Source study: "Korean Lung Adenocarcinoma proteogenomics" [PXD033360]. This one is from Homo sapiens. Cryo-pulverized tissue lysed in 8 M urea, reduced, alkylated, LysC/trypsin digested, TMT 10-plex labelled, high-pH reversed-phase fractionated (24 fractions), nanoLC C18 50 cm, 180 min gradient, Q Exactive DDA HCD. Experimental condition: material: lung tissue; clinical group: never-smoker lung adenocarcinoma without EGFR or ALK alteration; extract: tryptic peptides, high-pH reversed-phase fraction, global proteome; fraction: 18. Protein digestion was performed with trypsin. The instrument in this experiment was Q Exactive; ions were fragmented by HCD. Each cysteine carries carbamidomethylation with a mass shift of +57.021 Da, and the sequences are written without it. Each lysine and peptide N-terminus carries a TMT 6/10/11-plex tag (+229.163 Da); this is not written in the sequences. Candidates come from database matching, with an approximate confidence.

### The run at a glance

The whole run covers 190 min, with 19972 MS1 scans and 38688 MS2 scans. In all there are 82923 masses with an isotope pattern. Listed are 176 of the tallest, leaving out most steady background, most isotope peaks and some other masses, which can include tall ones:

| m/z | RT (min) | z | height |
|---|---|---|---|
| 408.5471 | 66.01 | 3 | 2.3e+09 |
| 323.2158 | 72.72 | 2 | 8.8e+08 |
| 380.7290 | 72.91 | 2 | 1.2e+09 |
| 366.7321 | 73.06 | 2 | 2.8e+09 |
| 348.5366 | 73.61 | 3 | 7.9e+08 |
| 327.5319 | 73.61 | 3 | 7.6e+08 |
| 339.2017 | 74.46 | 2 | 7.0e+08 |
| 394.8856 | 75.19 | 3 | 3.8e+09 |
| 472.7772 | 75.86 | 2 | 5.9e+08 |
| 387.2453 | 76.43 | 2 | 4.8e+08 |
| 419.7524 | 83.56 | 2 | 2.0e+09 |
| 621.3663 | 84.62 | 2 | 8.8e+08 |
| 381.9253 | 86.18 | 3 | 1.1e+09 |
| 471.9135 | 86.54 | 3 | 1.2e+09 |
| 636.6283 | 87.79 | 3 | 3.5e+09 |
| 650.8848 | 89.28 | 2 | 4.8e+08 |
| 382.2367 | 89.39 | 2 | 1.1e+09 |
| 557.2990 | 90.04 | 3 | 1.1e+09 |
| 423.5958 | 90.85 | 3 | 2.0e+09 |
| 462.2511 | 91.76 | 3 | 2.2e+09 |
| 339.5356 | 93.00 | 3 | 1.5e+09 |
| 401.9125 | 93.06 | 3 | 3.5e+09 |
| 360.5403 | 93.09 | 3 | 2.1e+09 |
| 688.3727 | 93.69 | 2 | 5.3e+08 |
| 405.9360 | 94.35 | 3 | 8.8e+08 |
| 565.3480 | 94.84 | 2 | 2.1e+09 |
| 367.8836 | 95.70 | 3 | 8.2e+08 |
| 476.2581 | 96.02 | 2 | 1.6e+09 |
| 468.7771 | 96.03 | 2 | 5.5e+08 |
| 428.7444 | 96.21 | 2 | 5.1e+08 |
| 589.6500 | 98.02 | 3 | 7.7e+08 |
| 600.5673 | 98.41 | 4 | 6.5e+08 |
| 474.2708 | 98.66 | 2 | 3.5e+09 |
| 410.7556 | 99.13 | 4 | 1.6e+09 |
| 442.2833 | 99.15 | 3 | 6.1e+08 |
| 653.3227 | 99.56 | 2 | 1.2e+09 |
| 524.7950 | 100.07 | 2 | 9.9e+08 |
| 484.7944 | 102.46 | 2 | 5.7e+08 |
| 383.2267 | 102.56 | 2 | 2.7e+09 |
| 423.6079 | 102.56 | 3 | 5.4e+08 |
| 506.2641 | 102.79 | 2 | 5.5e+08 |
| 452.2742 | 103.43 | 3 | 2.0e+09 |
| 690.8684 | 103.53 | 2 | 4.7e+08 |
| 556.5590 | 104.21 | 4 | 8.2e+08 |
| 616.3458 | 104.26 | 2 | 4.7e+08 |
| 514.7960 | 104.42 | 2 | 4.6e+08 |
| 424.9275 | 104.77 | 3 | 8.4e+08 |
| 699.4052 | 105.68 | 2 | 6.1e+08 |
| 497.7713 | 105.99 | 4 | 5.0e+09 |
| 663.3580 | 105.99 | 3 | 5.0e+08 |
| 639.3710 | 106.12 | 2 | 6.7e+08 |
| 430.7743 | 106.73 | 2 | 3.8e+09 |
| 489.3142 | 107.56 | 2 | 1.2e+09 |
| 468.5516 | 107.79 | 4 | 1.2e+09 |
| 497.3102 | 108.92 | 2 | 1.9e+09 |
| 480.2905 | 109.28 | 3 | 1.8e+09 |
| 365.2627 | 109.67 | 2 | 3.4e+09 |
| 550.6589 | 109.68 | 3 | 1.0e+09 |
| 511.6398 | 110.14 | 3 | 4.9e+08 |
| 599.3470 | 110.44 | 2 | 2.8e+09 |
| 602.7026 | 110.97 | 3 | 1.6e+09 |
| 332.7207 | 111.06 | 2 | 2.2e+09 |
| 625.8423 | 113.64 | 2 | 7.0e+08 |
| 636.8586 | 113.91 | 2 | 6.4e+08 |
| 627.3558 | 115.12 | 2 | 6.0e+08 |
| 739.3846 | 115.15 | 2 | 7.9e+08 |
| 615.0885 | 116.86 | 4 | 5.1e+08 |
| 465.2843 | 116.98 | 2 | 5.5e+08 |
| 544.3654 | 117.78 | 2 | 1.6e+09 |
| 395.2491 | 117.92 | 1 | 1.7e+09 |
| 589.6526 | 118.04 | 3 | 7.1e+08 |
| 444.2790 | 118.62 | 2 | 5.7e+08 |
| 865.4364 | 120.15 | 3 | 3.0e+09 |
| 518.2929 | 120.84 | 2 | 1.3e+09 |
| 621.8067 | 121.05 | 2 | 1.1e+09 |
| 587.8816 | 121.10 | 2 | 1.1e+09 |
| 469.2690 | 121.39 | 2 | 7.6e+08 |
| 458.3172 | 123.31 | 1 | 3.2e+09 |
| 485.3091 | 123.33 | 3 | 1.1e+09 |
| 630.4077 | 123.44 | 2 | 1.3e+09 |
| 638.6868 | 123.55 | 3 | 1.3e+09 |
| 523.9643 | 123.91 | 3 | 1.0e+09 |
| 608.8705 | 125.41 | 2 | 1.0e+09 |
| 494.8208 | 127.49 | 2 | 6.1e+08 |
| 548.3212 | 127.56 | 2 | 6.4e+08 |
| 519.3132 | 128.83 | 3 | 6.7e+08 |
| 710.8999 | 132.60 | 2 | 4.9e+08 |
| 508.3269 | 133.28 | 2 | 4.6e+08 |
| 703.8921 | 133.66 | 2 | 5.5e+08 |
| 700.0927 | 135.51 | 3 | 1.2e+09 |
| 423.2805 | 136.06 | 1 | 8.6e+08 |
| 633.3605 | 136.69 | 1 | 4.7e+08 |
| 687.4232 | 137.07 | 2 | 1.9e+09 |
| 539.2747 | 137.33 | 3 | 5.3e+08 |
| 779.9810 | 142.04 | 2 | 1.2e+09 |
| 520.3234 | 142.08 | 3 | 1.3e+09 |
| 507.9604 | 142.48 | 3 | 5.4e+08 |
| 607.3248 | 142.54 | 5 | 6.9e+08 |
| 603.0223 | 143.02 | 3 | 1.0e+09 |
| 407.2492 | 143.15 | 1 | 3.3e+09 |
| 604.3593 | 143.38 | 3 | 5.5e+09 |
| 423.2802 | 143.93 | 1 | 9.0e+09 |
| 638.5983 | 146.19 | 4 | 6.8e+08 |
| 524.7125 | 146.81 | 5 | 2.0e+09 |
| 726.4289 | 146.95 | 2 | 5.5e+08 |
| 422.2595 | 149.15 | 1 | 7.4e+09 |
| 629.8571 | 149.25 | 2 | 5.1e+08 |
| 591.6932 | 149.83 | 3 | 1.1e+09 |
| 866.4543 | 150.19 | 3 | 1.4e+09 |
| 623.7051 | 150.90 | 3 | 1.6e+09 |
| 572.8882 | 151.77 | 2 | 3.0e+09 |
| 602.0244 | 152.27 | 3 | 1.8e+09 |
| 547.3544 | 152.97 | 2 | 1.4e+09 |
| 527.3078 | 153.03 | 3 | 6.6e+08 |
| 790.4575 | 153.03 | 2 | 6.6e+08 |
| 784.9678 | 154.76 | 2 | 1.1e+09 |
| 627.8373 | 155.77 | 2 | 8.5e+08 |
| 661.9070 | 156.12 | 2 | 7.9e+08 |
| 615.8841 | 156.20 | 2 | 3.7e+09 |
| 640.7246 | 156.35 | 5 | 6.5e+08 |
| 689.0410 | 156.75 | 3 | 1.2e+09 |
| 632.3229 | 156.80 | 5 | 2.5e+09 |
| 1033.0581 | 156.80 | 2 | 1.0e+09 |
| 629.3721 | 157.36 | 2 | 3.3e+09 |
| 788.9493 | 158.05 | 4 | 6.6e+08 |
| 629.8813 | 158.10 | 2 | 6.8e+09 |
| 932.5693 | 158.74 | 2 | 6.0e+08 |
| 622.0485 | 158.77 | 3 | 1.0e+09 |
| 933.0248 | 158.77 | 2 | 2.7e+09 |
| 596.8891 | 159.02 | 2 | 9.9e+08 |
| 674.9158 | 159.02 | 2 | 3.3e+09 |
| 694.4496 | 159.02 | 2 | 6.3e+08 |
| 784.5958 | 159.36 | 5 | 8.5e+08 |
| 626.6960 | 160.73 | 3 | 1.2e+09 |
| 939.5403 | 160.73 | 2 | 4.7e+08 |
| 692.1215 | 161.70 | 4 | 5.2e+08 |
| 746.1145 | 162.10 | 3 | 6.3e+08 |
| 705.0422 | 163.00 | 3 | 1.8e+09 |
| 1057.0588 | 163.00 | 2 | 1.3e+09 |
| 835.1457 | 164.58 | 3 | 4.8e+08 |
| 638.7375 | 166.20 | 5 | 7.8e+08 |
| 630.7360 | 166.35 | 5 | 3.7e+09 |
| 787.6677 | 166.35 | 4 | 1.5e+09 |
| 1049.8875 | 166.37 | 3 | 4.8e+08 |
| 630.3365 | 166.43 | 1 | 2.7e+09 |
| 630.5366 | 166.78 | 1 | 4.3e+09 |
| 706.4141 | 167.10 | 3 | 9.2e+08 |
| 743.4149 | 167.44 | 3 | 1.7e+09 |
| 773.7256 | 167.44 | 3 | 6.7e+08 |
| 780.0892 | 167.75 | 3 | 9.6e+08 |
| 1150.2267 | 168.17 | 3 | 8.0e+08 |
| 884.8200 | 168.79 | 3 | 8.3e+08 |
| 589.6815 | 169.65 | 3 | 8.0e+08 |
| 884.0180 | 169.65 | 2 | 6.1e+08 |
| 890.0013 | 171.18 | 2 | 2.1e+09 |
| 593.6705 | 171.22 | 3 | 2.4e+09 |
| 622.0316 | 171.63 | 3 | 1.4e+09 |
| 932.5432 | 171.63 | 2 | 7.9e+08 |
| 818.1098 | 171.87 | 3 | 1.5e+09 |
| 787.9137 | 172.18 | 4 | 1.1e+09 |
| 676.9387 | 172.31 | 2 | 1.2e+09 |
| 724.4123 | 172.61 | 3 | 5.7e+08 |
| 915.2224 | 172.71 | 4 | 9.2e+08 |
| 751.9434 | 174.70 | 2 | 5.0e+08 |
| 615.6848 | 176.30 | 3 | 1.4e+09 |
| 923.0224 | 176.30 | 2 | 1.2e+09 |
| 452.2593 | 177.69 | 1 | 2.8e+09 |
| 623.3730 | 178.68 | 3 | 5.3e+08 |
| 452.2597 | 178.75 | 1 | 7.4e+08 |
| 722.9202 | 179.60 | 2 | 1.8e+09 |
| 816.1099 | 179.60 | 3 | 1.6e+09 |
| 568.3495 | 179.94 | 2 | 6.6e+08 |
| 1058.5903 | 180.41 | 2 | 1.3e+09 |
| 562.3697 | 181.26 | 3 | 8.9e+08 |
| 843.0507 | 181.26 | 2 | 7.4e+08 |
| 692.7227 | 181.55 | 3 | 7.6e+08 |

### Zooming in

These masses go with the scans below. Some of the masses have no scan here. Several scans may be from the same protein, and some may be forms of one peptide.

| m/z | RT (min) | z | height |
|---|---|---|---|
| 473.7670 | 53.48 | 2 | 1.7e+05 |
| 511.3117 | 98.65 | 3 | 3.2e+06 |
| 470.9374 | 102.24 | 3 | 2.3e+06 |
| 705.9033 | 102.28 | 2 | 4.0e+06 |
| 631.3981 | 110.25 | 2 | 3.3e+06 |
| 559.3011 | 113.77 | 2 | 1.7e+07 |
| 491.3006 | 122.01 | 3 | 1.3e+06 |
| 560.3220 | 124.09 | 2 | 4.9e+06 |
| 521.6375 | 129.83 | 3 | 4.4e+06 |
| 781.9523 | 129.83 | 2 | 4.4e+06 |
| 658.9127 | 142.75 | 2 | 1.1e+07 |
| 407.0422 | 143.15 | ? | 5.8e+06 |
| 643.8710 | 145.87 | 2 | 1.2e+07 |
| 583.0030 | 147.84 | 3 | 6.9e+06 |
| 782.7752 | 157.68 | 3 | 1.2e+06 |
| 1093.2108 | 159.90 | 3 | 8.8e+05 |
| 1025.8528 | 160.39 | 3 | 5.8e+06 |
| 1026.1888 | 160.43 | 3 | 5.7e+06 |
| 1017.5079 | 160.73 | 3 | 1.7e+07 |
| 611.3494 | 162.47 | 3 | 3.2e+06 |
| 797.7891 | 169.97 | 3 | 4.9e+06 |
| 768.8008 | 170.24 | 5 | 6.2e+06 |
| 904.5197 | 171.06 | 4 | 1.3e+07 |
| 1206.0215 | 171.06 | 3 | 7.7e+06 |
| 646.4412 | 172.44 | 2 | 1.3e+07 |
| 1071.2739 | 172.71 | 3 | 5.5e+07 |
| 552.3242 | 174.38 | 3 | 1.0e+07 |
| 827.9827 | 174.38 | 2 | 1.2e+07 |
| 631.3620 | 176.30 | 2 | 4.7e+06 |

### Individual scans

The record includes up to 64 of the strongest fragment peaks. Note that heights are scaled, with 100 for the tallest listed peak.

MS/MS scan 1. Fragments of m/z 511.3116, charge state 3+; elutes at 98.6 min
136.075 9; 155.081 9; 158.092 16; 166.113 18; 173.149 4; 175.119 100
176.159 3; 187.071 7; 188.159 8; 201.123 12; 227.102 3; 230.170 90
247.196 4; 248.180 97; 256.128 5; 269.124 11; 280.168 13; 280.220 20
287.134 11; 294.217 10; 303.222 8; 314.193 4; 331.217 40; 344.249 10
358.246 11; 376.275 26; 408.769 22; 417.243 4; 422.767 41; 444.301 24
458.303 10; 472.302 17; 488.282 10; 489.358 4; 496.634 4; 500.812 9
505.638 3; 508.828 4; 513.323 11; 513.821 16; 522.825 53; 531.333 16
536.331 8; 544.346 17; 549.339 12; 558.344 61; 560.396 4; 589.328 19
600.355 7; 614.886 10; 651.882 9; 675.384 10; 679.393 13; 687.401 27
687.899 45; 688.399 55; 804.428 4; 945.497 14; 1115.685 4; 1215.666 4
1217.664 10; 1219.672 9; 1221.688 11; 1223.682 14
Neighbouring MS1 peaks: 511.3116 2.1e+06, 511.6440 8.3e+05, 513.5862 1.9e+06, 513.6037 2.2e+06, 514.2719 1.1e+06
Assignments: 175.119 [y1 +R], 417.243 [y3 +IE], 488.282 [y4 +A], 589.328 [y5 +T], 688.399 [y6 +V], 945.497 [y8 +QE], 294.217 [b1++ +K], 358.246 [b2++ +Q], 422.767 [b3++ +E], 472.302 [b4++ +V], 522.825 [b5++ +T], 1115.685 [b6 +A], 558.344 [b6++], 614.886 [b7++ +I], 158.092 [y1-NH3], 287.134 [y2-NH3], 513.821 [b5-H2O++], 549.339 [b6-H2O++], 505.638 [precursor-NH3+++], 201.123 [VT internal], 230.170 [tag ion]
Peptide matches:
1) KQEVTAIER: very high
Protein: Protein FAM114A2 (FAM114A2, Q9NRY5)

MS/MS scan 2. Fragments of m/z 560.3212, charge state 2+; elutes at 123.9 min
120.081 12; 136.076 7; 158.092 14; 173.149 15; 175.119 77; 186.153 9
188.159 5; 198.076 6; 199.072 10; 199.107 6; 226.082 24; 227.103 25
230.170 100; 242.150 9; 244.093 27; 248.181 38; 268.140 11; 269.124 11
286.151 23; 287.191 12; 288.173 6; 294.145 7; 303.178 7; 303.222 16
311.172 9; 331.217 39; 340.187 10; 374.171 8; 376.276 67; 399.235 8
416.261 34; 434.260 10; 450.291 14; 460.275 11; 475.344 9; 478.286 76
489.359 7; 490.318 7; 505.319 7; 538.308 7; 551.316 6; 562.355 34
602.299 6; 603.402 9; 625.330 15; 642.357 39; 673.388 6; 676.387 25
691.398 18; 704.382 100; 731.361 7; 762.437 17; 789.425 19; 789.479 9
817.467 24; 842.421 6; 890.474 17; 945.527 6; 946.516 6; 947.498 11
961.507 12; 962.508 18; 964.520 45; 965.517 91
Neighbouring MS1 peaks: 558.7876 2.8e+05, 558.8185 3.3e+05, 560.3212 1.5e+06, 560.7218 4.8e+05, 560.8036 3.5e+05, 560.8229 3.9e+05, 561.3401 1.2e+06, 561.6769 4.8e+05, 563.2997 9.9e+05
Assignments: 175.119 [y1 +R], 303.178 [y2 +Q], 416.261 [y3 +I], 642.357 [y5 +PE], 789.425 [y6 +F], 331.217 [b1 +T], 478.286 [b2 +F], 704.382 [b4 +PE], 817.467 [b5 +I], 945.527 [b6 +Q], 158.092 [y1-NH3], 286.151 [y2-NH3], 399.235 [y3-NH3], 625.330 [y5-NH3], 460.275 [b2-H2O], 303.222 [a1], 450.291 [a2], 676.387 [a4], 551.316 [precursor-H2O++], 199.107 [PE-CO internal], 227.103 [PE internal], 242.150 [IQ internal], 340.187 [PEI internal], 374.171 [FPE internal], 120.081 [imm F], 230.170 [tag ion]
Peptide matches:
1) TFPEIQR: high
Protein: Immunoglobulin delta heavy chain (P0DOX3) (or a close relative)

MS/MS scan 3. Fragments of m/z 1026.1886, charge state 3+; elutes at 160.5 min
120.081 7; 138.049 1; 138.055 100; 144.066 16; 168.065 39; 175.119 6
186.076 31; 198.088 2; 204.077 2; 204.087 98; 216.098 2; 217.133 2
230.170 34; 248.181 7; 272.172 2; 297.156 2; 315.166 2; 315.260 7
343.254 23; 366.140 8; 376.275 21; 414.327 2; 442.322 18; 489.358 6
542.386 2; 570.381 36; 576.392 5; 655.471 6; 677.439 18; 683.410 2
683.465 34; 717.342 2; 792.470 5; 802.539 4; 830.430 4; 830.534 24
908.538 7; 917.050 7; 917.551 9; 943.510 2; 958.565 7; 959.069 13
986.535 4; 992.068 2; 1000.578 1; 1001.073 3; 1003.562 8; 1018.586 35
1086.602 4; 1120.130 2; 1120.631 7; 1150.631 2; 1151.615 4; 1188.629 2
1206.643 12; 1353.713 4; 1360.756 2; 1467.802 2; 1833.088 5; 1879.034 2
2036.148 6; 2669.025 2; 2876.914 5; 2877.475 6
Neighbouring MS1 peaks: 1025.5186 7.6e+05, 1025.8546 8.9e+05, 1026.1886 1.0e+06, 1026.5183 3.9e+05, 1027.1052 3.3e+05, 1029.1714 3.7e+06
Assignments: 376.275 [y1 +K], 489.358 [y2 +L], 576.392 [y3 +S], 677.439 [y4 +T], 792.470 [y5 +D], 1003.562 [y7 +PN], 1150.631 [y8 +F], 343.254 [b1 +L], 442.322 [b2 +V], 570.381 [b3 +Q], 683.465 [b4 +L], 830.534 [b5 +F], 986.535 [y7-NH3], 315.260 [a1], 414.327 [a2], 542.386 [a3], 655.471 [a4], 802.539 [a5], 138.055 [HexNAc fragment], 144.066 [HexNAc fragment], 168.065 [HexNAc-2H2O], 186.076 [HexNAc-H2O], 204.087 [HexNAc], 366.140 [HexHexNAc], 917.050 [Y0++], 1018.586 [Y1++], 1120.130 [Y2++], 1833.088 [Y0], 120.081 [imm F], 230.170 [tag ion], 917.551 [Y0++ isotope]
Peptide matches:
1) LVQLFPNDTSLK plus an N-glycan near 1241 Da; its composition is open, taking the precursor as the M+2 isotope peak: high
Protein: Aspartyl/asparaginyl beta-hydroxylase (ASPH, Q12797)

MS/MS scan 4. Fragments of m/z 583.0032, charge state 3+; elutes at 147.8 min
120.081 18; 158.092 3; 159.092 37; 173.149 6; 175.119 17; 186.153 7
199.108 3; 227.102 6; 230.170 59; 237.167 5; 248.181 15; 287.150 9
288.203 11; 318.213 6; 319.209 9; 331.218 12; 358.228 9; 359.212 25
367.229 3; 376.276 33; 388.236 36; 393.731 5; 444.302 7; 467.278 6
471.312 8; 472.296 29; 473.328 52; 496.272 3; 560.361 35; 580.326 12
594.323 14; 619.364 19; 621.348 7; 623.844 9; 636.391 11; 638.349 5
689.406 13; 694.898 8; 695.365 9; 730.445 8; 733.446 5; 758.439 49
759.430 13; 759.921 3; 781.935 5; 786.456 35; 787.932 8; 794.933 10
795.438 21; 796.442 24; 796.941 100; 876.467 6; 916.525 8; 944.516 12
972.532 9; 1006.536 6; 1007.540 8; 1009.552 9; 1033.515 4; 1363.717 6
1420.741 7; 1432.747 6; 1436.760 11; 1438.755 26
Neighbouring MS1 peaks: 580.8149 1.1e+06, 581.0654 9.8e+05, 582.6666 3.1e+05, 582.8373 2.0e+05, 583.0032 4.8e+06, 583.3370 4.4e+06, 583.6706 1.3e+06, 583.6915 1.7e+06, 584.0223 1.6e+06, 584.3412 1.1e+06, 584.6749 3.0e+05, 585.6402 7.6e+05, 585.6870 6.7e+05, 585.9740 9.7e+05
Assignments: 376.276 [y1 +K], 473.328 [y2 +P], 237.167 [y2++], 560.361 [y3 +S], 689.406 [y4 +E], 786.456 [y5 +P], 393.731 [y5++], 972.532 [y6 +W], 638.349 [y8++ +FR], 694.898 [y9++ +I], 359.212 [b1 +E], 472.296 [b2 +I], 619.364 [b3 +F], 388.236 [b4++ +R], 594.323 [b7++ +WPE], 758.439 [b4-NH3], 944.516 [b5-NH3], 331.218 [a1], 444.302 [a2], 199.108 [PE-CO internal], 227.102 [PE internal], 120.081 [imm F], 159.092 [imm W], 230.170 [tag ion]
Peptide matches:
1) EIFRWPESPK: very high
Protein: Immunoglobulin delta heavy chain (P0DOX3) (or a close relative)

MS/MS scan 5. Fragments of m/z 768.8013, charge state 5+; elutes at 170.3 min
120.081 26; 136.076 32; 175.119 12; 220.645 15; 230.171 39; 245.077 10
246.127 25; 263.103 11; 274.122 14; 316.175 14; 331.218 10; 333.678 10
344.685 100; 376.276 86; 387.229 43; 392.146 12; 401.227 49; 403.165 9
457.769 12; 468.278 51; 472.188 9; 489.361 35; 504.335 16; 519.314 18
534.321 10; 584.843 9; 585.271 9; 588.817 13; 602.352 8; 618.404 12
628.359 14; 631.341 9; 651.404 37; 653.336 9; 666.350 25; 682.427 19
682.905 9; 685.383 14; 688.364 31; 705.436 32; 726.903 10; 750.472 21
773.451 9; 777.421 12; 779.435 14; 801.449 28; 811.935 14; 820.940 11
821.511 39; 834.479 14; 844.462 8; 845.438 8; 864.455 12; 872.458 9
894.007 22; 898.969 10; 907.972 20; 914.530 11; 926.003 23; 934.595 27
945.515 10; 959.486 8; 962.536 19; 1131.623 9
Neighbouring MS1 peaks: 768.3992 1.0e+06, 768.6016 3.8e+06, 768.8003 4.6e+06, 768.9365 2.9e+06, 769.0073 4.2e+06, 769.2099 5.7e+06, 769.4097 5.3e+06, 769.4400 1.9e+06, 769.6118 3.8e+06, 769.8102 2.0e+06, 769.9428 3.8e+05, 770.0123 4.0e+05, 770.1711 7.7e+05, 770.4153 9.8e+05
Assignments: 376.276 [y1 +K], 489.361 [y2 +I], 618.404 [y3 +E], 705.436 [y4 +S], 834.479 [y5 +E], 962.536 [y6 +Q], 811.935 [y12++], 845.438 [y20+++], 331.218 [b1 +T], 468.278 [b2 +H], 631.341 [b3 +Y], 316.175 [b3++], 688.364 [b4 +G], 344.685 [b4++], 801.449 [b5 +L], 401.227 [b5++], 914.530 [b6 +L], 457.769 [b6++], 588.817 [b8++ +FD], 653.336 [b9++ +E], 945.515 [y6-NH3], 773.451 [a5], 245.077 [DE internal], 263.103 [FD internal], 392.146 [FDE internal], 120.081 [imm F], 136.076 [imm Y], 230.171 [tag ion]
Peptide matches:
1) THYGLLFDEFQGLSHLEALEM(ox)LSQESEIK picked at isotope +1: very high
Protein: Protein FAM114A2 (FAM114A2, Q9NRY5)

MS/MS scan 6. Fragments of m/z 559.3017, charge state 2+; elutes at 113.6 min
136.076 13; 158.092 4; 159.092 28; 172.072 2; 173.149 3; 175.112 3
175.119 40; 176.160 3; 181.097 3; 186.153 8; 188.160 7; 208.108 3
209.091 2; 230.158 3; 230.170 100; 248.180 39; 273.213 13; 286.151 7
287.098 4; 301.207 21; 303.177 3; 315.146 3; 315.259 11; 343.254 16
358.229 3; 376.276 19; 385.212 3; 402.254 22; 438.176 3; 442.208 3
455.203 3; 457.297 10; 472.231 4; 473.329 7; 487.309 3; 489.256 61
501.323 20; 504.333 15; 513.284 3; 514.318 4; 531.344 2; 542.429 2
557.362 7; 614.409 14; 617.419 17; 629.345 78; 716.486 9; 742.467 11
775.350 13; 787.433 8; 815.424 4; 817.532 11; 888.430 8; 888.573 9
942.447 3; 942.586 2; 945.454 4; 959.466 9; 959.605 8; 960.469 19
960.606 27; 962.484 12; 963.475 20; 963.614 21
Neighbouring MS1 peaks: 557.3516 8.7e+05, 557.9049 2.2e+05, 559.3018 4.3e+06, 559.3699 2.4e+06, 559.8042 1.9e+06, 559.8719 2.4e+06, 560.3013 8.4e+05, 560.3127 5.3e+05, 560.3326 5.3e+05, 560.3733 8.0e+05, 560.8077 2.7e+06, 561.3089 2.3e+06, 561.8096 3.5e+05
Assignments: 175.119 [y1 +R], 303.177 [y2 +Q], 489.256 [y3 +W], 775.350 [y6 +NGD], 343.254 [b1 +I], 457.297 [b2 +N], 514.318 [b3 +G], 629.345 [b4 +D], 815.424 [b5 +W], 158.092 [y1-NH3], 286.151 [y2-NH3], 472.231 [y3-NH3], 315.259 [a1], 787.433 [a5], 287.098 [NGD internal], 159.092 [imm W], 230.170 [tag ion]
Peptide matches:
1) INGDWQR: very high
Protein: Leucine-rich PPR motif-containing protein, mitochondrial (LRPPRC, P42704)

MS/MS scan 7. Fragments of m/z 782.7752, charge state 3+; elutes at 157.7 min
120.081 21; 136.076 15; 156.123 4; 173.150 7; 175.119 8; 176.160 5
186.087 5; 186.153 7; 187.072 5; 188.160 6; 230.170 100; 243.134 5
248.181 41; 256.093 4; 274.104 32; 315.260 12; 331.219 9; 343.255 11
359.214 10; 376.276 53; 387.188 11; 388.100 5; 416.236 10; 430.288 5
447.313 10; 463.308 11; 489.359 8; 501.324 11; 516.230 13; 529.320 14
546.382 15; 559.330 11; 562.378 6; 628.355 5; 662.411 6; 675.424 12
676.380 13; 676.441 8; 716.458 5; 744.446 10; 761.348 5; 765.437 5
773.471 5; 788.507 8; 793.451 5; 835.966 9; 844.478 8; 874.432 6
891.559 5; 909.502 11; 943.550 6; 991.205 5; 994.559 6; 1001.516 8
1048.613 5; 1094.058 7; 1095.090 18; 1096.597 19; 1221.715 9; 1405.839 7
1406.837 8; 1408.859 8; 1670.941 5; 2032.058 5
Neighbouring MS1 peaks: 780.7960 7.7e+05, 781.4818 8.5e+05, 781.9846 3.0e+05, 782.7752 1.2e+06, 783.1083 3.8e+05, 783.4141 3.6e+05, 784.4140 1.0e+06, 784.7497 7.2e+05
Assignments: 376.276 [y1 +K], 447.313 [y2 +A], 744.446 [y5 +PAE], 1670.941 [y13], 835.966 [y13++], 909.502 [y14++ +F], 994.559 [y16++ +GI], 359.214 [b1 +E], 416.236 [b2 +G], 529.320 [b3 +I], 844.478 [b6 +FPA], 943.550 [b7 +V], 430.288 [y2-NH3], 559.330 [y3-NH3], 331.219 [a1], 501.324 [a3], 120.081 [imm F], 230.170 [tag ion]
Peptide matches:
1) EGIFPAVFVRPCPAEAK: very high
Protein: SH3 domain-containing protein 19 (SH3D19, Q5HYK7)

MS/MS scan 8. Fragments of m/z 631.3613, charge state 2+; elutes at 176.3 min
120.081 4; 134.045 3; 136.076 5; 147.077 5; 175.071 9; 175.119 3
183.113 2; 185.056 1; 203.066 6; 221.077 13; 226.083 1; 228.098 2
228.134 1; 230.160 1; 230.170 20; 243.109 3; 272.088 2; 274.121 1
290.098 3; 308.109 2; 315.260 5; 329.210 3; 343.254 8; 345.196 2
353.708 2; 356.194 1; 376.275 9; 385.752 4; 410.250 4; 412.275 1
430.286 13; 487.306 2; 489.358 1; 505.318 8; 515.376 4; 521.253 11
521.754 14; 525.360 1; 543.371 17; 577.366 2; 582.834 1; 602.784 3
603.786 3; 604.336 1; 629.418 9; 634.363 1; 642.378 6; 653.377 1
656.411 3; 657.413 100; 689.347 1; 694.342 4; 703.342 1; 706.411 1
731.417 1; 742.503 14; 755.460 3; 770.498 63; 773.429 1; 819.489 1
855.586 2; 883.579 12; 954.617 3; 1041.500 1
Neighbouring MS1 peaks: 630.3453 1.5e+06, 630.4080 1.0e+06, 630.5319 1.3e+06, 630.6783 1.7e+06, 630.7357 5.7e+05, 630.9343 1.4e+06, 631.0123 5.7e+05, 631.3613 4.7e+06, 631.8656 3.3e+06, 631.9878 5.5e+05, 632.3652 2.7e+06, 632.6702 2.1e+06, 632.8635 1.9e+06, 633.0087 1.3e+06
Assignments: 134.045 [y1 +D], 221.077 [y2 +S], 308.109 [y3 +S], 343.254 [b1 +L], 430.286 [b2 +S], 543.371 [b3 +L], 657.413 [b4 +N], 770.498 [b5 +L], 883.579 [b6 +L], 954.617 [b7 +A], 203.066 [y2-H2O], 290.098 [y3-H2O], 412.275 [b2-H2O], 525.360 [b3-H2O], 315.260 [a1], 515.376 [a3], 629.418 [a4], 742.503 [a5], 855.586 [a6], 147.077 [SS-CO internal], 175.071 [SS internal], 228.134 [LN internal], 230.170 [tag ion]
Peptide matches:
1) LSLNLLASSD: very high
Protein: Immunoglobulin delta heavy chain (P0DOX3) (or a close relative)

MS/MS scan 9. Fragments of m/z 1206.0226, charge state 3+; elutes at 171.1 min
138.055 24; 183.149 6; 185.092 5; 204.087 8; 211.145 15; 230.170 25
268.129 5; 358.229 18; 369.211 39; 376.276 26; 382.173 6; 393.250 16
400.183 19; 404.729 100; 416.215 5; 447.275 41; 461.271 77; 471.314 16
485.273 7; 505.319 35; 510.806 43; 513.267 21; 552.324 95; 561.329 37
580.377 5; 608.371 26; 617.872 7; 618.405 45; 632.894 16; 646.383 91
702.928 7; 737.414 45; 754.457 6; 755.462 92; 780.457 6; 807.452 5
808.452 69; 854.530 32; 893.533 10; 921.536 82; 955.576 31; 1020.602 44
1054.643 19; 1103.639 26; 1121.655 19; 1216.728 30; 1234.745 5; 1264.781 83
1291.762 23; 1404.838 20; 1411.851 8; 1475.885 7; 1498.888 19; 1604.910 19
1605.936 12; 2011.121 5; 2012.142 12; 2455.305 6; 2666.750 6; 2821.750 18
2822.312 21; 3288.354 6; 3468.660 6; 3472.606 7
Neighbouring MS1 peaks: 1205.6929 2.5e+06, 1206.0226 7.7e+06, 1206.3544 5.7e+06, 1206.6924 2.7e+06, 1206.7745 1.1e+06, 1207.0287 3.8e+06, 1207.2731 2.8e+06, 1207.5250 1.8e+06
Assignments: 376.276 [y1 +K], 505.319 [y2 +E], 618.405 [y3 +L], 755.462 [y4 +H], 854.530 [y5 +V], 955.576 [y6 +T], 1054.643 [y7 +V], 1264.781 [y9 +PL], 632.894 [y9++], 1411.851 [y10 +F], 1498.888 [y11 +S], 358.229 [b1 +Q], 471.314 [b2 +L], 608.371 [b3 +H], 737.414 [b4 +E], 369.211 [b4++], 808.452 [b5 +A], 404.729 [b5++], 921.536 [b6 +I], 461.271 [b6++], 1020.602 [b7 +V], 510.806 [b7++], 1121.655 [b8 +T], 561.329 [b8++], 1234.745 [b9 +L], 617.872 [b9++], 1291.762 [b10 +G], 646.383 [b10++], 1404.838 [b11 +L], 702.928 [b11++], 1475.885 [b12 +A], 1604.910 [b13 +E], 1103.639 [b8-H2O], 552.324 [b8-H2O++], 1216.728 [b9-H2O], 580.377 [a3], 780.457 [a5], 183.149 [PL-CO internal], 185.092 [PS internal], 211.145 [PL internal], 400.183 [PSTN internal], 416.215 [STNI internal], 513.267 [PSTNI internal], 230.170 [tag ion]
Peptide matches:
1) QLHEAIVTLGLAEPSTNISFPLVTVHLEK picked at isotope +1: high
2) QLHEAIVTLGLAEPSTN(deam)ISFPLVTVHLEK: very low
Protein: Leucine-rich PPR motif-containing protein, mitochondrial (LRPPRC, P42704)

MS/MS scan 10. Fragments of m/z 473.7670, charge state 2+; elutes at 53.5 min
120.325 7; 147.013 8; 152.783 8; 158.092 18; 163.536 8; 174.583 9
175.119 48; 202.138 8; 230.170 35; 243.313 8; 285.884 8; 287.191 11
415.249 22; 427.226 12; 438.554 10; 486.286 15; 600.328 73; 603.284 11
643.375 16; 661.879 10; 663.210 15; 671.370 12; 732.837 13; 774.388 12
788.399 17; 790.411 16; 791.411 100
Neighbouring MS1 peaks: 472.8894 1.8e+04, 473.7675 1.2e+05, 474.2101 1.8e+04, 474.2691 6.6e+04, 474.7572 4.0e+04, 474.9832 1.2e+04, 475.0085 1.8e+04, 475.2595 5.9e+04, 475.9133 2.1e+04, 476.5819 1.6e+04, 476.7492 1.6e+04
Assignments: 175.119 [y1 +R], 287.191 [b1 +G], 415.249 [b2 +Q], 486.286 [b3 +A], 600.328 [b4 +N], 671.370 [b5 +A], 158.092 [y1-NH3], 643.375 [a5], 230.170 [tag ion]
Peptide matches:
1) GQANATR: very high
Protein: Microtubule-associated protein tau (MAPT, P10636)

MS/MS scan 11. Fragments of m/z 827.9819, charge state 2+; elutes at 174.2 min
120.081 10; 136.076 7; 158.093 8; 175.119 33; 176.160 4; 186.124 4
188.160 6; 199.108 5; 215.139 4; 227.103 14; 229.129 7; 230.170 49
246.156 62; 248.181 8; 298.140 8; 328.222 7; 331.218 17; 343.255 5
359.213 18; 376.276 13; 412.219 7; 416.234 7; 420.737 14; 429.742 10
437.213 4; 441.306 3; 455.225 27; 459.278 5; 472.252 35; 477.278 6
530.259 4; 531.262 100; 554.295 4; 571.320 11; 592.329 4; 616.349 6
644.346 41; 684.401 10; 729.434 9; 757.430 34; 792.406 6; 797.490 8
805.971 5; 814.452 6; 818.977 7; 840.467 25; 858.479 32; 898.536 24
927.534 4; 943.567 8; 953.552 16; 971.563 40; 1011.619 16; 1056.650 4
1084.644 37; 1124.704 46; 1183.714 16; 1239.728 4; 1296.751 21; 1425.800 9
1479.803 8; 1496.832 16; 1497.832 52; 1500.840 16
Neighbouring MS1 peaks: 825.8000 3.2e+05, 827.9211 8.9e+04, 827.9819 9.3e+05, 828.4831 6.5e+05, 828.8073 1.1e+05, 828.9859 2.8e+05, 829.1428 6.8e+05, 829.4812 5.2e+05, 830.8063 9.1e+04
Assignments: 175.119 [y1 +R], 246.156 [y2 +A], 472.252 [y4 +PE], 571.320 [y5 +V], 684.401 [y6 +L], 797.490 [y7 +L], 898.536 [y8 +T], 1011.619 [y9 +I], 1124.704 [y10 +L], 1239.728 [y11 +D], 1296.751 [y12 +G], 359.213 [b1 +E], 416.234 [b2 +G], 531.262 [b3 +D], 644.346 [b4 +L], 757.430 [b5 +I], 858.479 [b6 +T], 971.563 [b7 +L], 1084.644 [b8 +L], 1183.714 [b9 +V], 158.093 [y1-NH3], 229.129 [y2-NH3], 455.225 [y4-NH3], 554.295 [y5-NH3], 840.467 [b6-H2O], 953.552 [b7-H2O], 331.218 [a1], 616.349 [a4], 729.434 [a5], 943.567 [a7], 1056.650 [a8], 818.977 [precursor-H2O++], 199.108 [PE-CO internal], 215.139 [IT internal], 227.103 [PE internal], 298.140 [PEA internal], 328.222 [LIT internal], 441.306 [LITL internal], 230.170 [tag ion]
Peptide matches:
1) EGDLITLLVPEAR: very high
Protein: BAR/IMD domain-containing adapter protein 2 (BAIAP2, Q9UQB8)

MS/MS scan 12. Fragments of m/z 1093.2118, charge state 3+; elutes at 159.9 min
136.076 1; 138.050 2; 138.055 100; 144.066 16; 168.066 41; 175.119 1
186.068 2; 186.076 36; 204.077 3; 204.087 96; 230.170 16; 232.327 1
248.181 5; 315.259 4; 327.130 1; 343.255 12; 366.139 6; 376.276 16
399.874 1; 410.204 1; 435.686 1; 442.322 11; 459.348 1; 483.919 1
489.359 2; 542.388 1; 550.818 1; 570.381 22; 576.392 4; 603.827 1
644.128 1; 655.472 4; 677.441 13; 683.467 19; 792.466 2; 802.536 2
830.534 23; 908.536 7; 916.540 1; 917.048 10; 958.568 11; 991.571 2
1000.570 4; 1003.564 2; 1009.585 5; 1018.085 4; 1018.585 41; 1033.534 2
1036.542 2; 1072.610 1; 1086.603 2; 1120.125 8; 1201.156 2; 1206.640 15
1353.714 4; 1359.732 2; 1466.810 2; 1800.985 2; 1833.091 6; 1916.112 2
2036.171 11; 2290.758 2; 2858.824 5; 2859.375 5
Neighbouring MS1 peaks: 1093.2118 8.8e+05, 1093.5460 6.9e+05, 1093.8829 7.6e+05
Assignments: 376.276 [y1 +K], 489.359 [y2 +L], 576.392 [y3 +S], 677.441 [y4 +T], 792.466 [y5 +D], 1003.564 [y7 +PN], 343.255 [b1 +L], 442.322 [b2 +V], 570.381 [b3 +Q], 683.467 [b4 +L], 830.534 [b5 +F], 315.259 [a1], 542.388 [a3], 655.472 [a4], 802.536 [a5], 138.055 [HexNAc fragment], 144.066 [HexNAc fragment], 168.066 [HexNAc-2H2O], 186.076 [HexNAc-H2O], 204.087 [HexNAc], 366.139 [HexHexNAc], 917.048 [Y0++], 1018.585 [Y1++], 1120.125 [Y2++], 1201.156 [Y3++], 1833.091 [Y0], 2036.171 [Y1], 327.130 [PND internal], 230.170 [tag ion]
Peptide matches:
1) LVQLFPNDTSLK plus an N-glycan near 1445 Da; its composition is open: high
Protein: Aspartyl/asparaginyl beta-hydroxylase (ASPH, Q12797)

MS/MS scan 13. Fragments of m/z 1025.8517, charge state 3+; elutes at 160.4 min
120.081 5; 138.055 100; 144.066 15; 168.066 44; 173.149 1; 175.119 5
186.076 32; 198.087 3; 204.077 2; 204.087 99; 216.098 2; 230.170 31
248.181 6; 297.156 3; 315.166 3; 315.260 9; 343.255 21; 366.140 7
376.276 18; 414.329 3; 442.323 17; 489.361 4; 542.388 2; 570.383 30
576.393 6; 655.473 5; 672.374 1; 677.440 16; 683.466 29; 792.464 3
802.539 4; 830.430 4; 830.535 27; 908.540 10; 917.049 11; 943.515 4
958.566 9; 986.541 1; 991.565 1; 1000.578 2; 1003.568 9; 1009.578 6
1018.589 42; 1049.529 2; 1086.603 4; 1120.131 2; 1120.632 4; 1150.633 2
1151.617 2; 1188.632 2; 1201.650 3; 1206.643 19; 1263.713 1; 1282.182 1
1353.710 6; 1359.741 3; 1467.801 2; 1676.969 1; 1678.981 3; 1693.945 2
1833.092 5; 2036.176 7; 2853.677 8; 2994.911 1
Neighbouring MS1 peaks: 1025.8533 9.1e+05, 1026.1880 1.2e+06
Assignments: 376.276 [y1 +K], 489.361 [y2 +L], 576.393 [y3 +S], 677.440 [y4 +T], 792.464 [y5 +D], 1003.568 [y7 +PN], 1150.633 [y8 +F], 1263.713 [y9 +L], 343.255 [b1 +L], 442.323 [b2 +V], 570.383 [b3 +Q], 683.466 [b4 +L], 830.535 [b5 +F], 986.541 [y7-NH3], 315.260 [a1], 414.329 [a2], 542.388 [a3], 655.473 [a4], 802.539 [a5], 138.055 [HexNAc fragment], 144.066 [HexNAc fragment], 168.066 [HexNAc-2H2O], 186.076 [HexNAc-H2O], 204.087 [HexNAc], 366.140 [HexHexNAc], 917.049 [Y0++], 1018.589 [Y1++], 1120.131 [Y2++], 1282.182 [Y4++], 1833.092 [Y0], 2036.176 [Y1], 120.081 [imm F], 230.170 [tag ion], 1120.632 [Y2++ isotope]
Peptide matches:
1) LVQLFPNDTSLK carrying about 1241 Da of N-glycan of unsettled composition, taking the precursor as the M+1 isotope peak: high
Protein: Aspartyl/asparaginyl beta-hydroxylase (ASPH, Q12797)

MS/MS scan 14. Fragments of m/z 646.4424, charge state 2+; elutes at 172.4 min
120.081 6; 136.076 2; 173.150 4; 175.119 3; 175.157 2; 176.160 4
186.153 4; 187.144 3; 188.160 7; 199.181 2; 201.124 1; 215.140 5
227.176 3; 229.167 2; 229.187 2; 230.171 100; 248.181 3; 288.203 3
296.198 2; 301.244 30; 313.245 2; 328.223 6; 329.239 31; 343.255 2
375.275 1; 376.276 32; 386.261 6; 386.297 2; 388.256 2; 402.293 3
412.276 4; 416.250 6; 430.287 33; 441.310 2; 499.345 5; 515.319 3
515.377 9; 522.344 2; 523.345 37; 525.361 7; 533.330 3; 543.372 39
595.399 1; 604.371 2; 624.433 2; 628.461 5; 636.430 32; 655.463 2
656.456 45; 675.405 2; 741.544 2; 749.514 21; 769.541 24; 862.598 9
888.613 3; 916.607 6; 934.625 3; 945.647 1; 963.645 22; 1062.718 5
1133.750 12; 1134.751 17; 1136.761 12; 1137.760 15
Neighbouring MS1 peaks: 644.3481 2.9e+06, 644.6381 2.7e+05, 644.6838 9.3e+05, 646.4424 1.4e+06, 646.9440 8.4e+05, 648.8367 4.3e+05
Assignments: 376.276 [y1 +K], 523.345 [y2 +F], 636.430 [y3 +L], 749.514 [y4 +L], 862.598 [y5 +L], 963.645 [y6 +T], 329.239 [b1 +V], 430.287 [b2 +T], 543.372 [b3 +L], 656.456 [b4 +L], 769.541 [b5 +L], 916.607 [b6 +F], 412.276 [b2-H2O], 525.361 [b3-H2O], 301.244 [a1], 402.293 [a2], 515.377 [a3], 628.461 [a4], 741.544 [a5], 888.613 [a6], 187.144 [TL-CO internal], 199.181 [LL-CO internal], 215.140 [TL internal], 227.176 [LL internal], 328.223 [TLL internal], 441.310 [TLLL internal], 120.081 [imm F], 230.171 [tag ion]
Peptide matches:
1) VTLLLFK: low
2) VTLIIFK: low
Protein: EKC/KEOPS complex subunit TPRKB (TPRKB, Q9Y3C4) (or a close relative)

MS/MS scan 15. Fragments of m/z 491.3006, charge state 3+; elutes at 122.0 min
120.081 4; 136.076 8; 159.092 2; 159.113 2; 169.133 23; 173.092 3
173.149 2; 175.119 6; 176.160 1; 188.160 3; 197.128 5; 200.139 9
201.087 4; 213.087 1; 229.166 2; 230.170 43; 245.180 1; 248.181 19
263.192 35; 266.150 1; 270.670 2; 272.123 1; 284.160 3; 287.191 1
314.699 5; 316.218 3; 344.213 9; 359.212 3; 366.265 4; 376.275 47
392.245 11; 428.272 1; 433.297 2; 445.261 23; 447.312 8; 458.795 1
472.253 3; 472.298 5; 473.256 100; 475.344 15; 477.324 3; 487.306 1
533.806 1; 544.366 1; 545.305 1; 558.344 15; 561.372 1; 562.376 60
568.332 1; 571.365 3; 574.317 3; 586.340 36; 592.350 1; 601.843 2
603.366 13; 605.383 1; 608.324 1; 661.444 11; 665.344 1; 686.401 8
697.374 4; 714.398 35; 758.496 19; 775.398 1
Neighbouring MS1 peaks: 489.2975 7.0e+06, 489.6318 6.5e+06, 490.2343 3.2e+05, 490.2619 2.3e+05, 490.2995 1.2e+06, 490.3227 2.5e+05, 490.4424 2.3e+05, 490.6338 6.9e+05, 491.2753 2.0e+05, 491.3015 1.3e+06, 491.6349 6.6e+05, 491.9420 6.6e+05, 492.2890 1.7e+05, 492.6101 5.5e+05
Assignments: 376.275 [y1 +K], 475.344 [y2 +V], 562.376 [y3 +S], 661.444 [y4 +V], 758.496 [y5 +P], 287.191 [b1 +G], 344.213 [b2 +G], 473.256 [b3 +E], 586.340 [b4 +I], 714.398 [b5 +Q], 544.366 [y3-H2O], 568.332 [b4-H2O], 697.374 [b5-NH3], 316.218 [a2], 445.261 [a3], 558.344 [a4], 686.401 [a5], 169.133 [PV-CO internal], 197.128 [PV internal], 266.150 [PVS-H2O internal], 284.160 [PVS internal], 230.170 [tag ion]
Peptide matches:
1) GGEIQPVSVK: very high
Protein: 10 kDa heat shock protein, mitochondrial (HSPE1, P61604)

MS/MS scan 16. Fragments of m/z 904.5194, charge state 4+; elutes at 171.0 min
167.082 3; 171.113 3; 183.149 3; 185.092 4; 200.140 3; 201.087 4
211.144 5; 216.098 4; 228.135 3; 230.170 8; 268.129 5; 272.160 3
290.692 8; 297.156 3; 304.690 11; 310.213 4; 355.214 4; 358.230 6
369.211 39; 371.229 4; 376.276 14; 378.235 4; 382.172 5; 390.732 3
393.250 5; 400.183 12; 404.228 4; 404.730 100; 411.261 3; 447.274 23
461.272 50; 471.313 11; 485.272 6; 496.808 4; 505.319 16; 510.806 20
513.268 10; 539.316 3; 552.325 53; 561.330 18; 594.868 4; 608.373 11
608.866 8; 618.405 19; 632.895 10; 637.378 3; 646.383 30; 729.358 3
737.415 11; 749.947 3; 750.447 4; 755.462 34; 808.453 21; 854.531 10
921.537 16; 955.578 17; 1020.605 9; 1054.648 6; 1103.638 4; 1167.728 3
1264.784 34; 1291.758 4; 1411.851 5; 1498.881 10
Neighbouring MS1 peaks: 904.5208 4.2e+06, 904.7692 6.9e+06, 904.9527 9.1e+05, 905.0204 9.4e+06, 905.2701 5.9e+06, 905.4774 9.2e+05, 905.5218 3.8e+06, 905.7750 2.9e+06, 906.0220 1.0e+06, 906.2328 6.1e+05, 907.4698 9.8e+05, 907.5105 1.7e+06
Assignments: 376.276 [y1 +K], 505.319 [y2 +E], 618.405 [y3 +L], 755.462 [y4 +H], 378.235 [y4++], 854.531 [y5 +V], 955.578 [y6 +T], 1054.648 [y7 +V], 1167.728 [y8 +L], 1264.784 [y9 +P], 632.895 [y9++], 1411.851 [y10 +F], 1498.881 [y11 +S], 749.947 [y11++], 358.230 [b1 +Q], 471.313 [b2 +L], 608.373 [b3 +H], 304.690 [b3++], 737.415 [b4 +E], 369.211 [b4++], 808.453 [b5 +A], 404.730 [b5++], 921.537 [b6 +I], 461.272 [b6++], 1020.605 [b7 +V], 510.806 [b7++], 561.330 [b8++ +T], 1291.758 [b10 +LG], 646.383 [b10++], 1103.638 [b8-H2O], 552.325 [b8-H2O++], 608.866 [b9-H2O++], 637.378 [b10-H2O++], 167.082 [PS-H2O internal], 171.113 [LG internal], 183.149 [PL-CO internal], 185.092 [PS internal], 200.140 [NI-CO internal], 201.087 [EA internal], 211.144 [PL internal], 216.098 [TN internal], 228.135 [NI internal], 272.160 [TLG internal], 310.213 [PLV internal], 371.229 [VTLG internal], 400.183 [PSTN internal], 411.261 [PLVT internal], 513.268 [PSTNI internal], 230.170 [tag ion], 750.447 [y11++ isotope]
Peptide matches:
1) QLHEAIVTLGLAEPSTNISFPLVTVHLEK: very high
Protein: Leucine-rich PPR motif-containing protein, mitochondrial (LRPPRC, P42704)

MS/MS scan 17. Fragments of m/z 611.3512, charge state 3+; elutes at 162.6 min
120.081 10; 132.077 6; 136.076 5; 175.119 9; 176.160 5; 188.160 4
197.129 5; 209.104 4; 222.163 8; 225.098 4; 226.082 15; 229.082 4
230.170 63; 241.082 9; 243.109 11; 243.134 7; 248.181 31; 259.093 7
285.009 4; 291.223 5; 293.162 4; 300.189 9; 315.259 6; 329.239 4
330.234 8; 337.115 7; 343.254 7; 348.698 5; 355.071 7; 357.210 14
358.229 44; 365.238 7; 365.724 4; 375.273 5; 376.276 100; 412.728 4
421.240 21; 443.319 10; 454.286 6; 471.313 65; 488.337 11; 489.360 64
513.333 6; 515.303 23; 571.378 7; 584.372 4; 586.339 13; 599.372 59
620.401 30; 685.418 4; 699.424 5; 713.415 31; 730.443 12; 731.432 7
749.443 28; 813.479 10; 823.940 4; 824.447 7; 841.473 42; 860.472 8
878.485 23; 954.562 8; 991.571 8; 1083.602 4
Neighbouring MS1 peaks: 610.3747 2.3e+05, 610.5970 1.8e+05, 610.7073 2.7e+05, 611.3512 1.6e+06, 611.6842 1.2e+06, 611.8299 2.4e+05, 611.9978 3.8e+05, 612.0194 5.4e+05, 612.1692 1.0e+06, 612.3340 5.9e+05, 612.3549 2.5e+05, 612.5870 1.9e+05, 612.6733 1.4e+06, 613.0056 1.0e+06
Assignments: 376.276 [y1 +K], 489.360 [y2 +L], 620.401 [y3 +M], 749.443 [y4 +E], 878.485 [y5 +E], 991.571 [y6 +L], 358.229 [b1 +Q], 471.313 [b2 +I], 599.372 [b3 +Q], 713.415 [b4 +N], 841.473 [b5 +Q], 954.562 [b6 +L], 1083.602 [b7 +E], 731.432 [y4-H2O], 860.472 [y5-H2O], 454.286 [b2-NH3], 824.447 [b5-NH3], 330.234 [a1], 443.319 [a2], 571.378 [a3], 685.418 [a4], 813.479 [a5], 241.082 [EE-H2O internal], 243.109 [QN internal], 243.134 [LE internal], 259.093 [EE internal], 230.170 [tag ion]
Peptide matches:
1) QIQNQLEEMLK: very high
Protein: BAR/IMD domain-containing adapter protein 2 (BAIAP2, Q9UQB8)

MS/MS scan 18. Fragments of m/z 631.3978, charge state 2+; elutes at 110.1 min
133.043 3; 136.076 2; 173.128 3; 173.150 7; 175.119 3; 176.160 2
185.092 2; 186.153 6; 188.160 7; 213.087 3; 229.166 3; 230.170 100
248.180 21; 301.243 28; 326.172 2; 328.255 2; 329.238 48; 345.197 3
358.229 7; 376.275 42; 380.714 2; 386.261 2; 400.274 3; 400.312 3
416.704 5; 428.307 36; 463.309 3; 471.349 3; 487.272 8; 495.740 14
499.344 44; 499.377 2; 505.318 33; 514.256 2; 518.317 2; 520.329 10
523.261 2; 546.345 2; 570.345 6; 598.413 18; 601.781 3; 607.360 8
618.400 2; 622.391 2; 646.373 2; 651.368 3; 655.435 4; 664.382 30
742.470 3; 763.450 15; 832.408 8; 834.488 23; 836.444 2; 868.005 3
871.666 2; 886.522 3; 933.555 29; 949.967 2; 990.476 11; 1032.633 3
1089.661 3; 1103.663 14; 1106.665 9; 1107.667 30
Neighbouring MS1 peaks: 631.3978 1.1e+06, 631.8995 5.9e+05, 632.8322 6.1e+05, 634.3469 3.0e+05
Assignments: 376.275 [y1 +K], 463.309 [y2 +S], 520.329 [y3 +G], 607.360 [y4 +S], 664.382 [y5 +G], 763.450 [y6 +V], 834.488 [y7 +A], 933.555 [y8 +V], 329.238 [b1 +V], 428.307 [b2 +V], 499.344 [b3 +A], 598.413 [b4 +V], 655.435 [b5 +G], 742.470 [b6 +S], 886.522 [b8 +GS], 646.373 [y5-H2O], 301.243 [a1], 400.312 [a2], 471.349 [a3], 622.391 [precursor-H2O++], 230.170 [tag ion]
Peptide matches:
1) VVAVGSGSK: very high
Protein: 10 kDa heat shock protein, mitochondrial (HSPE1, P61604)

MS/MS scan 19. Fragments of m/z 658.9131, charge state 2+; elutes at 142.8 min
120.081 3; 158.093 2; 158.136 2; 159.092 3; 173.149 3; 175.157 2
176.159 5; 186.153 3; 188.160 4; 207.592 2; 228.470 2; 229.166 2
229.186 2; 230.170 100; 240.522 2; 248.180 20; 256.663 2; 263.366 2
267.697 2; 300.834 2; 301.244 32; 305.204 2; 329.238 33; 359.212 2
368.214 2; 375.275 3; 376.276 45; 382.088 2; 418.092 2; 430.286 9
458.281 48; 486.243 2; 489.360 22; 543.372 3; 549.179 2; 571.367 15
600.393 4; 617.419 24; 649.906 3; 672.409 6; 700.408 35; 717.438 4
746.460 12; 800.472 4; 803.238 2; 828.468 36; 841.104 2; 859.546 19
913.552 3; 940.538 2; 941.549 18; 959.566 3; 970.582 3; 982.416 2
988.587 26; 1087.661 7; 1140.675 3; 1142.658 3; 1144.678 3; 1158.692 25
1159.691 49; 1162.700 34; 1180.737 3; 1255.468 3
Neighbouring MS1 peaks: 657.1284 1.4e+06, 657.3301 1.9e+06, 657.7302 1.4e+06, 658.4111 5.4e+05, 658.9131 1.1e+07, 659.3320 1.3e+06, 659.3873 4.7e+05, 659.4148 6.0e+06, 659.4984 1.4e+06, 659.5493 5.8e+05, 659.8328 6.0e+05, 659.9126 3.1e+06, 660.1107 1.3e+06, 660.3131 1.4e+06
Assignments: 376.276 [y1 +K], 489.360 [y2 +L], 617.419 [y3 +Q], 746.460 [y4 +E], 859.546 [y5 +L], 988.587 [y6 +E], 329.238 [b1 +V], 458.281 [b2 +E], 571.367 [b3 +L], 700.408 [b4 +E], 828.468 [b5 +Q], 941.549 [b6 +L], 600.393 [y3-NH3], 970.582 [y6-H2O], 301.244 [a1], 430.286 [a2], 543.372 [a3], 672.409 [a4], 800.472 [a5], 913.552 [a6], 649.906 [precursor-H2O++], 230.170 [tag ion]
Peptide matches:
1) VELEQLK: very high
Protein: Protein FAM114A2 (FAM114A2, Q9NRY5)

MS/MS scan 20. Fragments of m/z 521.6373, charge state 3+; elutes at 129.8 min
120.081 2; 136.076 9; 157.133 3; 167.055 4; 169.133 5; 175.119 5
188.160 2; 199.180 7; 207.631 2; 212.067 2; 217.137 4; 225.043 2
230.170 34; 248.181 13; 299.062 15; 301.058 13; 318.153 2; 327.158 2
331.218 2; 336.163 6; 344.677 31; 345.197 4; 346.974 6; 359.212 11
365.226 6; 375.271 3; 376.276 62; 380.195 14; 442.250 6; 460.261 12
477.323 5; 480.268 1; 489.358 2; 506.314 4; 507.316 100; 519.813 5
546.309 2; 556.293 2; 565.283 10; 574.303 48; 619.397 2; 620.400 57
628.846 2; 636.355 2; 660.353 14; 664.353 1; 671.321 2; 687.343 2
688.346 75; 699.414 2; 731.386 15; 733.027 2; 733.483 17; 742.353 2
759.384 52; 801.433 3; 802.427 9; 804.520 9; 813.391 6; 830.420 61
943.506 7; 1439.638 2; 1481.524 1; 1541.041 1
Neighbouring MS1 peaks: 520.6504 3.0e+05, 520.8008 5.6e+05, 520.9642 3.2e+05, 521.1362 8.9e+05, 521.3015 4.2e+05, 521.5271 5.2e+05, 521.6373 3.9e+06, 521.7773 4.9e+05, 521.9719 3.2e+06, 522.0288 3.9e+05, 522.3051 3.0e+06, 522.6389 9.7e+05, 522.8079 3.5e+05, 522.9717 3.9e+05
Assignments: 376.276 [y1 +K], 507.316 [y2 +M], 620.400 [y3 +I], 733.483 [y4 +I], 804.520 [y5 +A], 359.212 [b1 +E], 460.261 [b2 +T], 574.303 [b3 +N], 688.346 [b4 +N], 759.384 [b5 +A], 830.420 [b6 +A], 943.506 [b7 +I], 442.250 [b2-H2O], 556.293 [b3-H2O], 671.321 [b4-NH3], 742.353 [b5-NH3], 813.391 [b6-NH3], 331.218 [a1], 546.309 [a3], 660.353 [a4], 731.386 [a5], 802.427 [a6], 230.170 [tag ion]
Peptide matches:
1) ETNNAAIIMK: very high
Protein: Glia maturation factor beta (GMFB, P60983)

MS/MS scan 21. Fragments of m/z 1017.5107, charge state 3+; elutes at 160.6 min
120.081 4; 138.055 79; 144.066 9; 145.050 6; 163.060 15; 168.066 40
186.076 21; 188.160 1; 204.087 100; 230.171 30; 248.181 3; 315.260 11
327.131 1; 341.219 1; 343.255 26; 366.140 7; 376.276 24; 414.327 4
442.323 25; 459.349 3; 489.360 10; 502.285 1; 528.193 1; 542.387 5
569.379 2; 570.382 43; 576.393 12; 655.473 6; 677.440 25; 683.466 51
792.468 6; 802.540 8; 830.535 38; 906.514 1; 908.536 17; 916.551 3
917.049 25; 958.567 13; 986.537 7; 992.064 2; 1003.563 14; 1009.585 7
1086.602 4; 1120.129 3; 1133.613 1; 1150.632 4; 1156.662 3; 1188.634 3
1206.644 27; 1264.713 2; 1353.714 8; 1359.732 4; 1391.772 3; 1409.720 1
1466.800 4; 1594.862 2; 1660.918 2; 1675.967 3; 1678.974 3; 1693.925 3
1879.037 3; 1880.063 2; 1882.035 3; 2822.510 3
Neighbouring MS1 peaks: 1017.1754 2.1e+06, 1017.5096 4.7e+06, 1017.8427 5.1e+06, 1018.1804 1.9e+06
Assignments: 376.276 [y1 +K], 489.360 [y2 +L], 576.393 [y3 +S], 677.440 [y4 +T], 792.468 [y5 +D], 906.514 [y6 +N], 1003.563 [y7 +P], 502.285 [y7++], 1150.632 [y8 +F], 1391.772 [y10 +QL], 343.255 [b1 +L], 442.323 [b2 +V], 570.382 [b3 +Q], 683.466 [b4 +L], 830.535 [b5 +F], 1156.662 [b8 +PND], 986.537 [y7-NH3], 1133.613 [y8-NH3], 315.260 [a1], 414.327 [a2], 542.387 [a3], 655.473 [a4], 802.540 [a5], 138.055 [HexNAc fragment], 144.066 [HexNAc fragment], 168.066 [HexNAc-2H2O], 186.076 [HexNAc-H2O], 204.087 [HexNAc], 366.140 [HexHexNAc], 528.193 [Hex2HexNAc], 917.049 [Y0++], 1120.129 [Y2++], 327.131 [PND internal], 341.219 [VQL internal], 120.081 [imm F], 230.171 [tag ion]
Peptide matches:
1) LVQLFPN(HexNAc2Hex5)DTSLK picked at isotope +1: high
Protein: Aspartyl/asparaginyl beta-hydroxylase (ASPH, Q12797)

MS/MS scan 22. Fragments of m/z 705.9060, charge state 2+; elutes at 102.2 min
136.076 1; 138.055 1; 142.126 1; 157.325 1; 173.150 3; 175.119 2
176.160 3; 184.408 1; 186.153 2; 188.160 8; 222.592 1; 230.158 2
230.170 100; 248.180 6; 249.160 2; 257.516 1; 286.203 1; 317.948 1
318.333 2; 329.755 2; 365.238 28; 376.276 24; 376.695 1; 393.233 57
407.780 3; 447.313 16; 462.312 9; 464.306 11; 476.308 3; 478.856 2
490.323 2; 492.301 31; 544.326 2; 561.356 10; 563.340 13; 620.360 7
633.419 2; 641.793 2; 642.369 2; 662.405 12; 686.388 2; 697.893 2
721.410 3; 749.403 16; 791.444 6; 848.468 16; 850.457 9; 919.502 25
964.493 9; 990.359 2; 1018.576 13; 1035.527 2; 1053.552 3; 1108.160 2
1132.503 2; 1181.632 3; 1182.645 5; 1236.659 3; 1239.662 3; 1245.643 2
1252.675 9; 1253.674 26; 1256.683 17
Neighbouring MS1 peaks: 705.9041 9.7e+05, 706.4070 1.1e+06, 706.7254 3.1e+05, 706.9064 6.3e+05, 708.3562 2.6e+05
Assignments: 376.276 [y1 +K], 447.313 [y2 +A], 561.356 [y3 +N], 662.405 [y4 +T], 791.444 [y5 +E], 848.468 [y6 +G], 919.502 [y7 +A], 1018.576 [y8 +V], 393.233 [b1 +Y], 492.301 [b2 +V], 563.340 [b3 +A], 620.360 [b4 +G], 749.403 [b5 +E], 850.457 [b6 +T], 964.493 [b7 +N], 1035.527 [b8 +A], 544.326 [y3-NH3], 365.238 [a1], 464.306 [a2], 721.410 [a5], 136.076 [imm Y], 230.170 [tag ion]
Peptide matches:
1) YVAGETNAK: very high
Protein: Protein FAM114A2 (FAM114A2, Q9NRY5)

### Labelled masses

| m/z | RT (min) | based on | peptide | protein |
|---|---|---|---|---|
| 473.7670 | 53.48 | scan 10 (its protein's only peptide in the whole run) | GQANATR | MAPT (rests on one peptide) |
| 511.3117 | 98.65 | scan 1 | KQEVTAIER | FAM114A2 |
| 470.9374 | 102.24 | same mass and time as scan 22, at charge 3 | YVAGETNAK | FAM114A2 |
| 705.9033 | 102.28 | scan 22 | YVAGETNAK | FAM114A2 |
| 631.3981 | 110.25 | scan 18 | VVAVGSGSK | HSPE1 |
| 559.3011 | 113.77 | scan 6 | INGDWQR | LRPPRC |
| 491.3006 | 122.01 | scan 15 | GGEIQPVSVK | HSPE1 |
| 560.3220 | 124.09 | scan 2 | TFPEIQR | Immunoglobulin delta heavy chain (P0DOX3) (or a close relative) |
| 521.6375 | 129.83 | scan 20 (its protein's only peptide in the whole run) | ETNNAAIIMK | GMFB (rests on one peptide) |
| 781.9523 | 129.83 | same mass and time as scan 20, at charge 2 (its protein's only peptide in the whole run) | ETNNAAIIMK | GMFB (rests on one peptide) |
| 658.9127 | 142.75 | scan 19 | VELEQLK | FAM114A2 |
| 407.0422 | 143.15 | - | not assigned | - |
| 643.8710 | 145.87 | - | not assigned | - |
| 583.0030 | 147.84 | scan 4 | EIFRWPESPK | Immunoglobulin delta heavy chain (P0DOX3) (or a close relative) |
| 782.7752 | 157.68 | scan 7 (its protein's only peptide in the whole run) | EGIFPAVFVRPCPAEAK | SH3D19 (rests on one peptide) |
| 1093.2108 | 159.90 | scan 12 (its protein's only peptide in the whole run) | LVQLFPNDTSLK with an N-glycan of about 1445 Da, composition not settled | ASPH (rests on one peptide) |
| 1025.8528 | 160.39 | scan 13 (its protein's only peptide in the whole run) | LVQLFPNDTSLK carrying about 1241 Da of N-glycan of unsettled composition, taking the precursor as the M+1 isotope peak | ASPH (rests on one peptide) |
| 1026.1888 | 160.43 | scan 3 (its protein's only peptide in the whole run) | LVQLFPNDTSLK, glycosylated (about 1241 Da of glycan, composition uncertain), taking the precursor as the M+2 isotope peak | ASPH (rests on one peptide) |
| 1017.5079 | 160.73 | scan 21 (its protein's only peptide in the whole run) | LVQLFPN(HexNAc2Hex5)DTSLK picked at isotope +1 | ASPH (rests on one peptide) |
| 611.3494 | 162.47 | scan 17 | QIQNQLEEMLK | BAIAP2 |
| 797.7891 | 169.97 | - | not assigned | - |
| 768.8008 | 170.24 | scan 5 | THYGLLFDEFQGLSHLEALEM(ox)LSQESEIK picked at isotope +1 | FAM114A2 |
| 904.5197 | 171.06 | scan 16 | QLHEAIVTLGLAEPSTNISFPLVTVHLEK | LRPPRC |
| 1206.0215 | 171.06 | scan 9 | QLHEAIVTLGLAEPSTNISFPLVTVHLEK picked at isotope +1 | LRPPRC |
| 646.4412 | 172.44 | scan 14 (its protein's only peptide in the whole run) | VTLLLFK (I or L uncertain) | TPRKB (or a close relative) (rests on one peptide) |
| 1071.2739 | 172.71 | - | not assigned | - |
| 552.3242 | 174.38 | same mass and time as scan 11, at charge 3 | EGDLITLLVPEAR | BAIAP2 |
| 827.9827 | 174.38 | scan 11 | EGDLITLLVPEAR | BAIAP2 |
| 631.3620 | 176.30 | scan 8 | LSLNLLASSD | Immunoglobulin delta heavy chain (P0DOX3) (or a close relative) |

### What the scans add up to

- Scans 1, 5, 19 and 22: 4 peptides of Protein FAM114A2 (FAM114A2, Q9NRY5). These scans cover residues 132-140, 235-263, 281-287 and 405-413 of its 505 residues.
- Scans 2, 4 and 8: 3 peptides of Immunoglobulin delta heavy chain (P0DOX3). These scans cover residues 182-188, 225-234 and 404-413 of its 512 residues. Each could also come from a close relative.
- Scans 6, 9 and 16: 2 peptides of Leucine-rich PPR motif-containing protein, mitochondrial (LRPPRC, P42704). These scans cover residues 807-835 and 967-973 of its 1394 residues.
- Scans 11 and 17: 2 peptides of BAR/IMD domain-containing adapter protein 2 (BAIAP2, Q9UQB8). These scans cover residues 85-95 and 398-410 of its 552 residues.
- Scans 15 and 18: 2 peptides of 10 kDa heat shock protein, mitochondrial (HSPE1, P61604). These scans cover residues 46-54 and 57-66 of its 102 residues.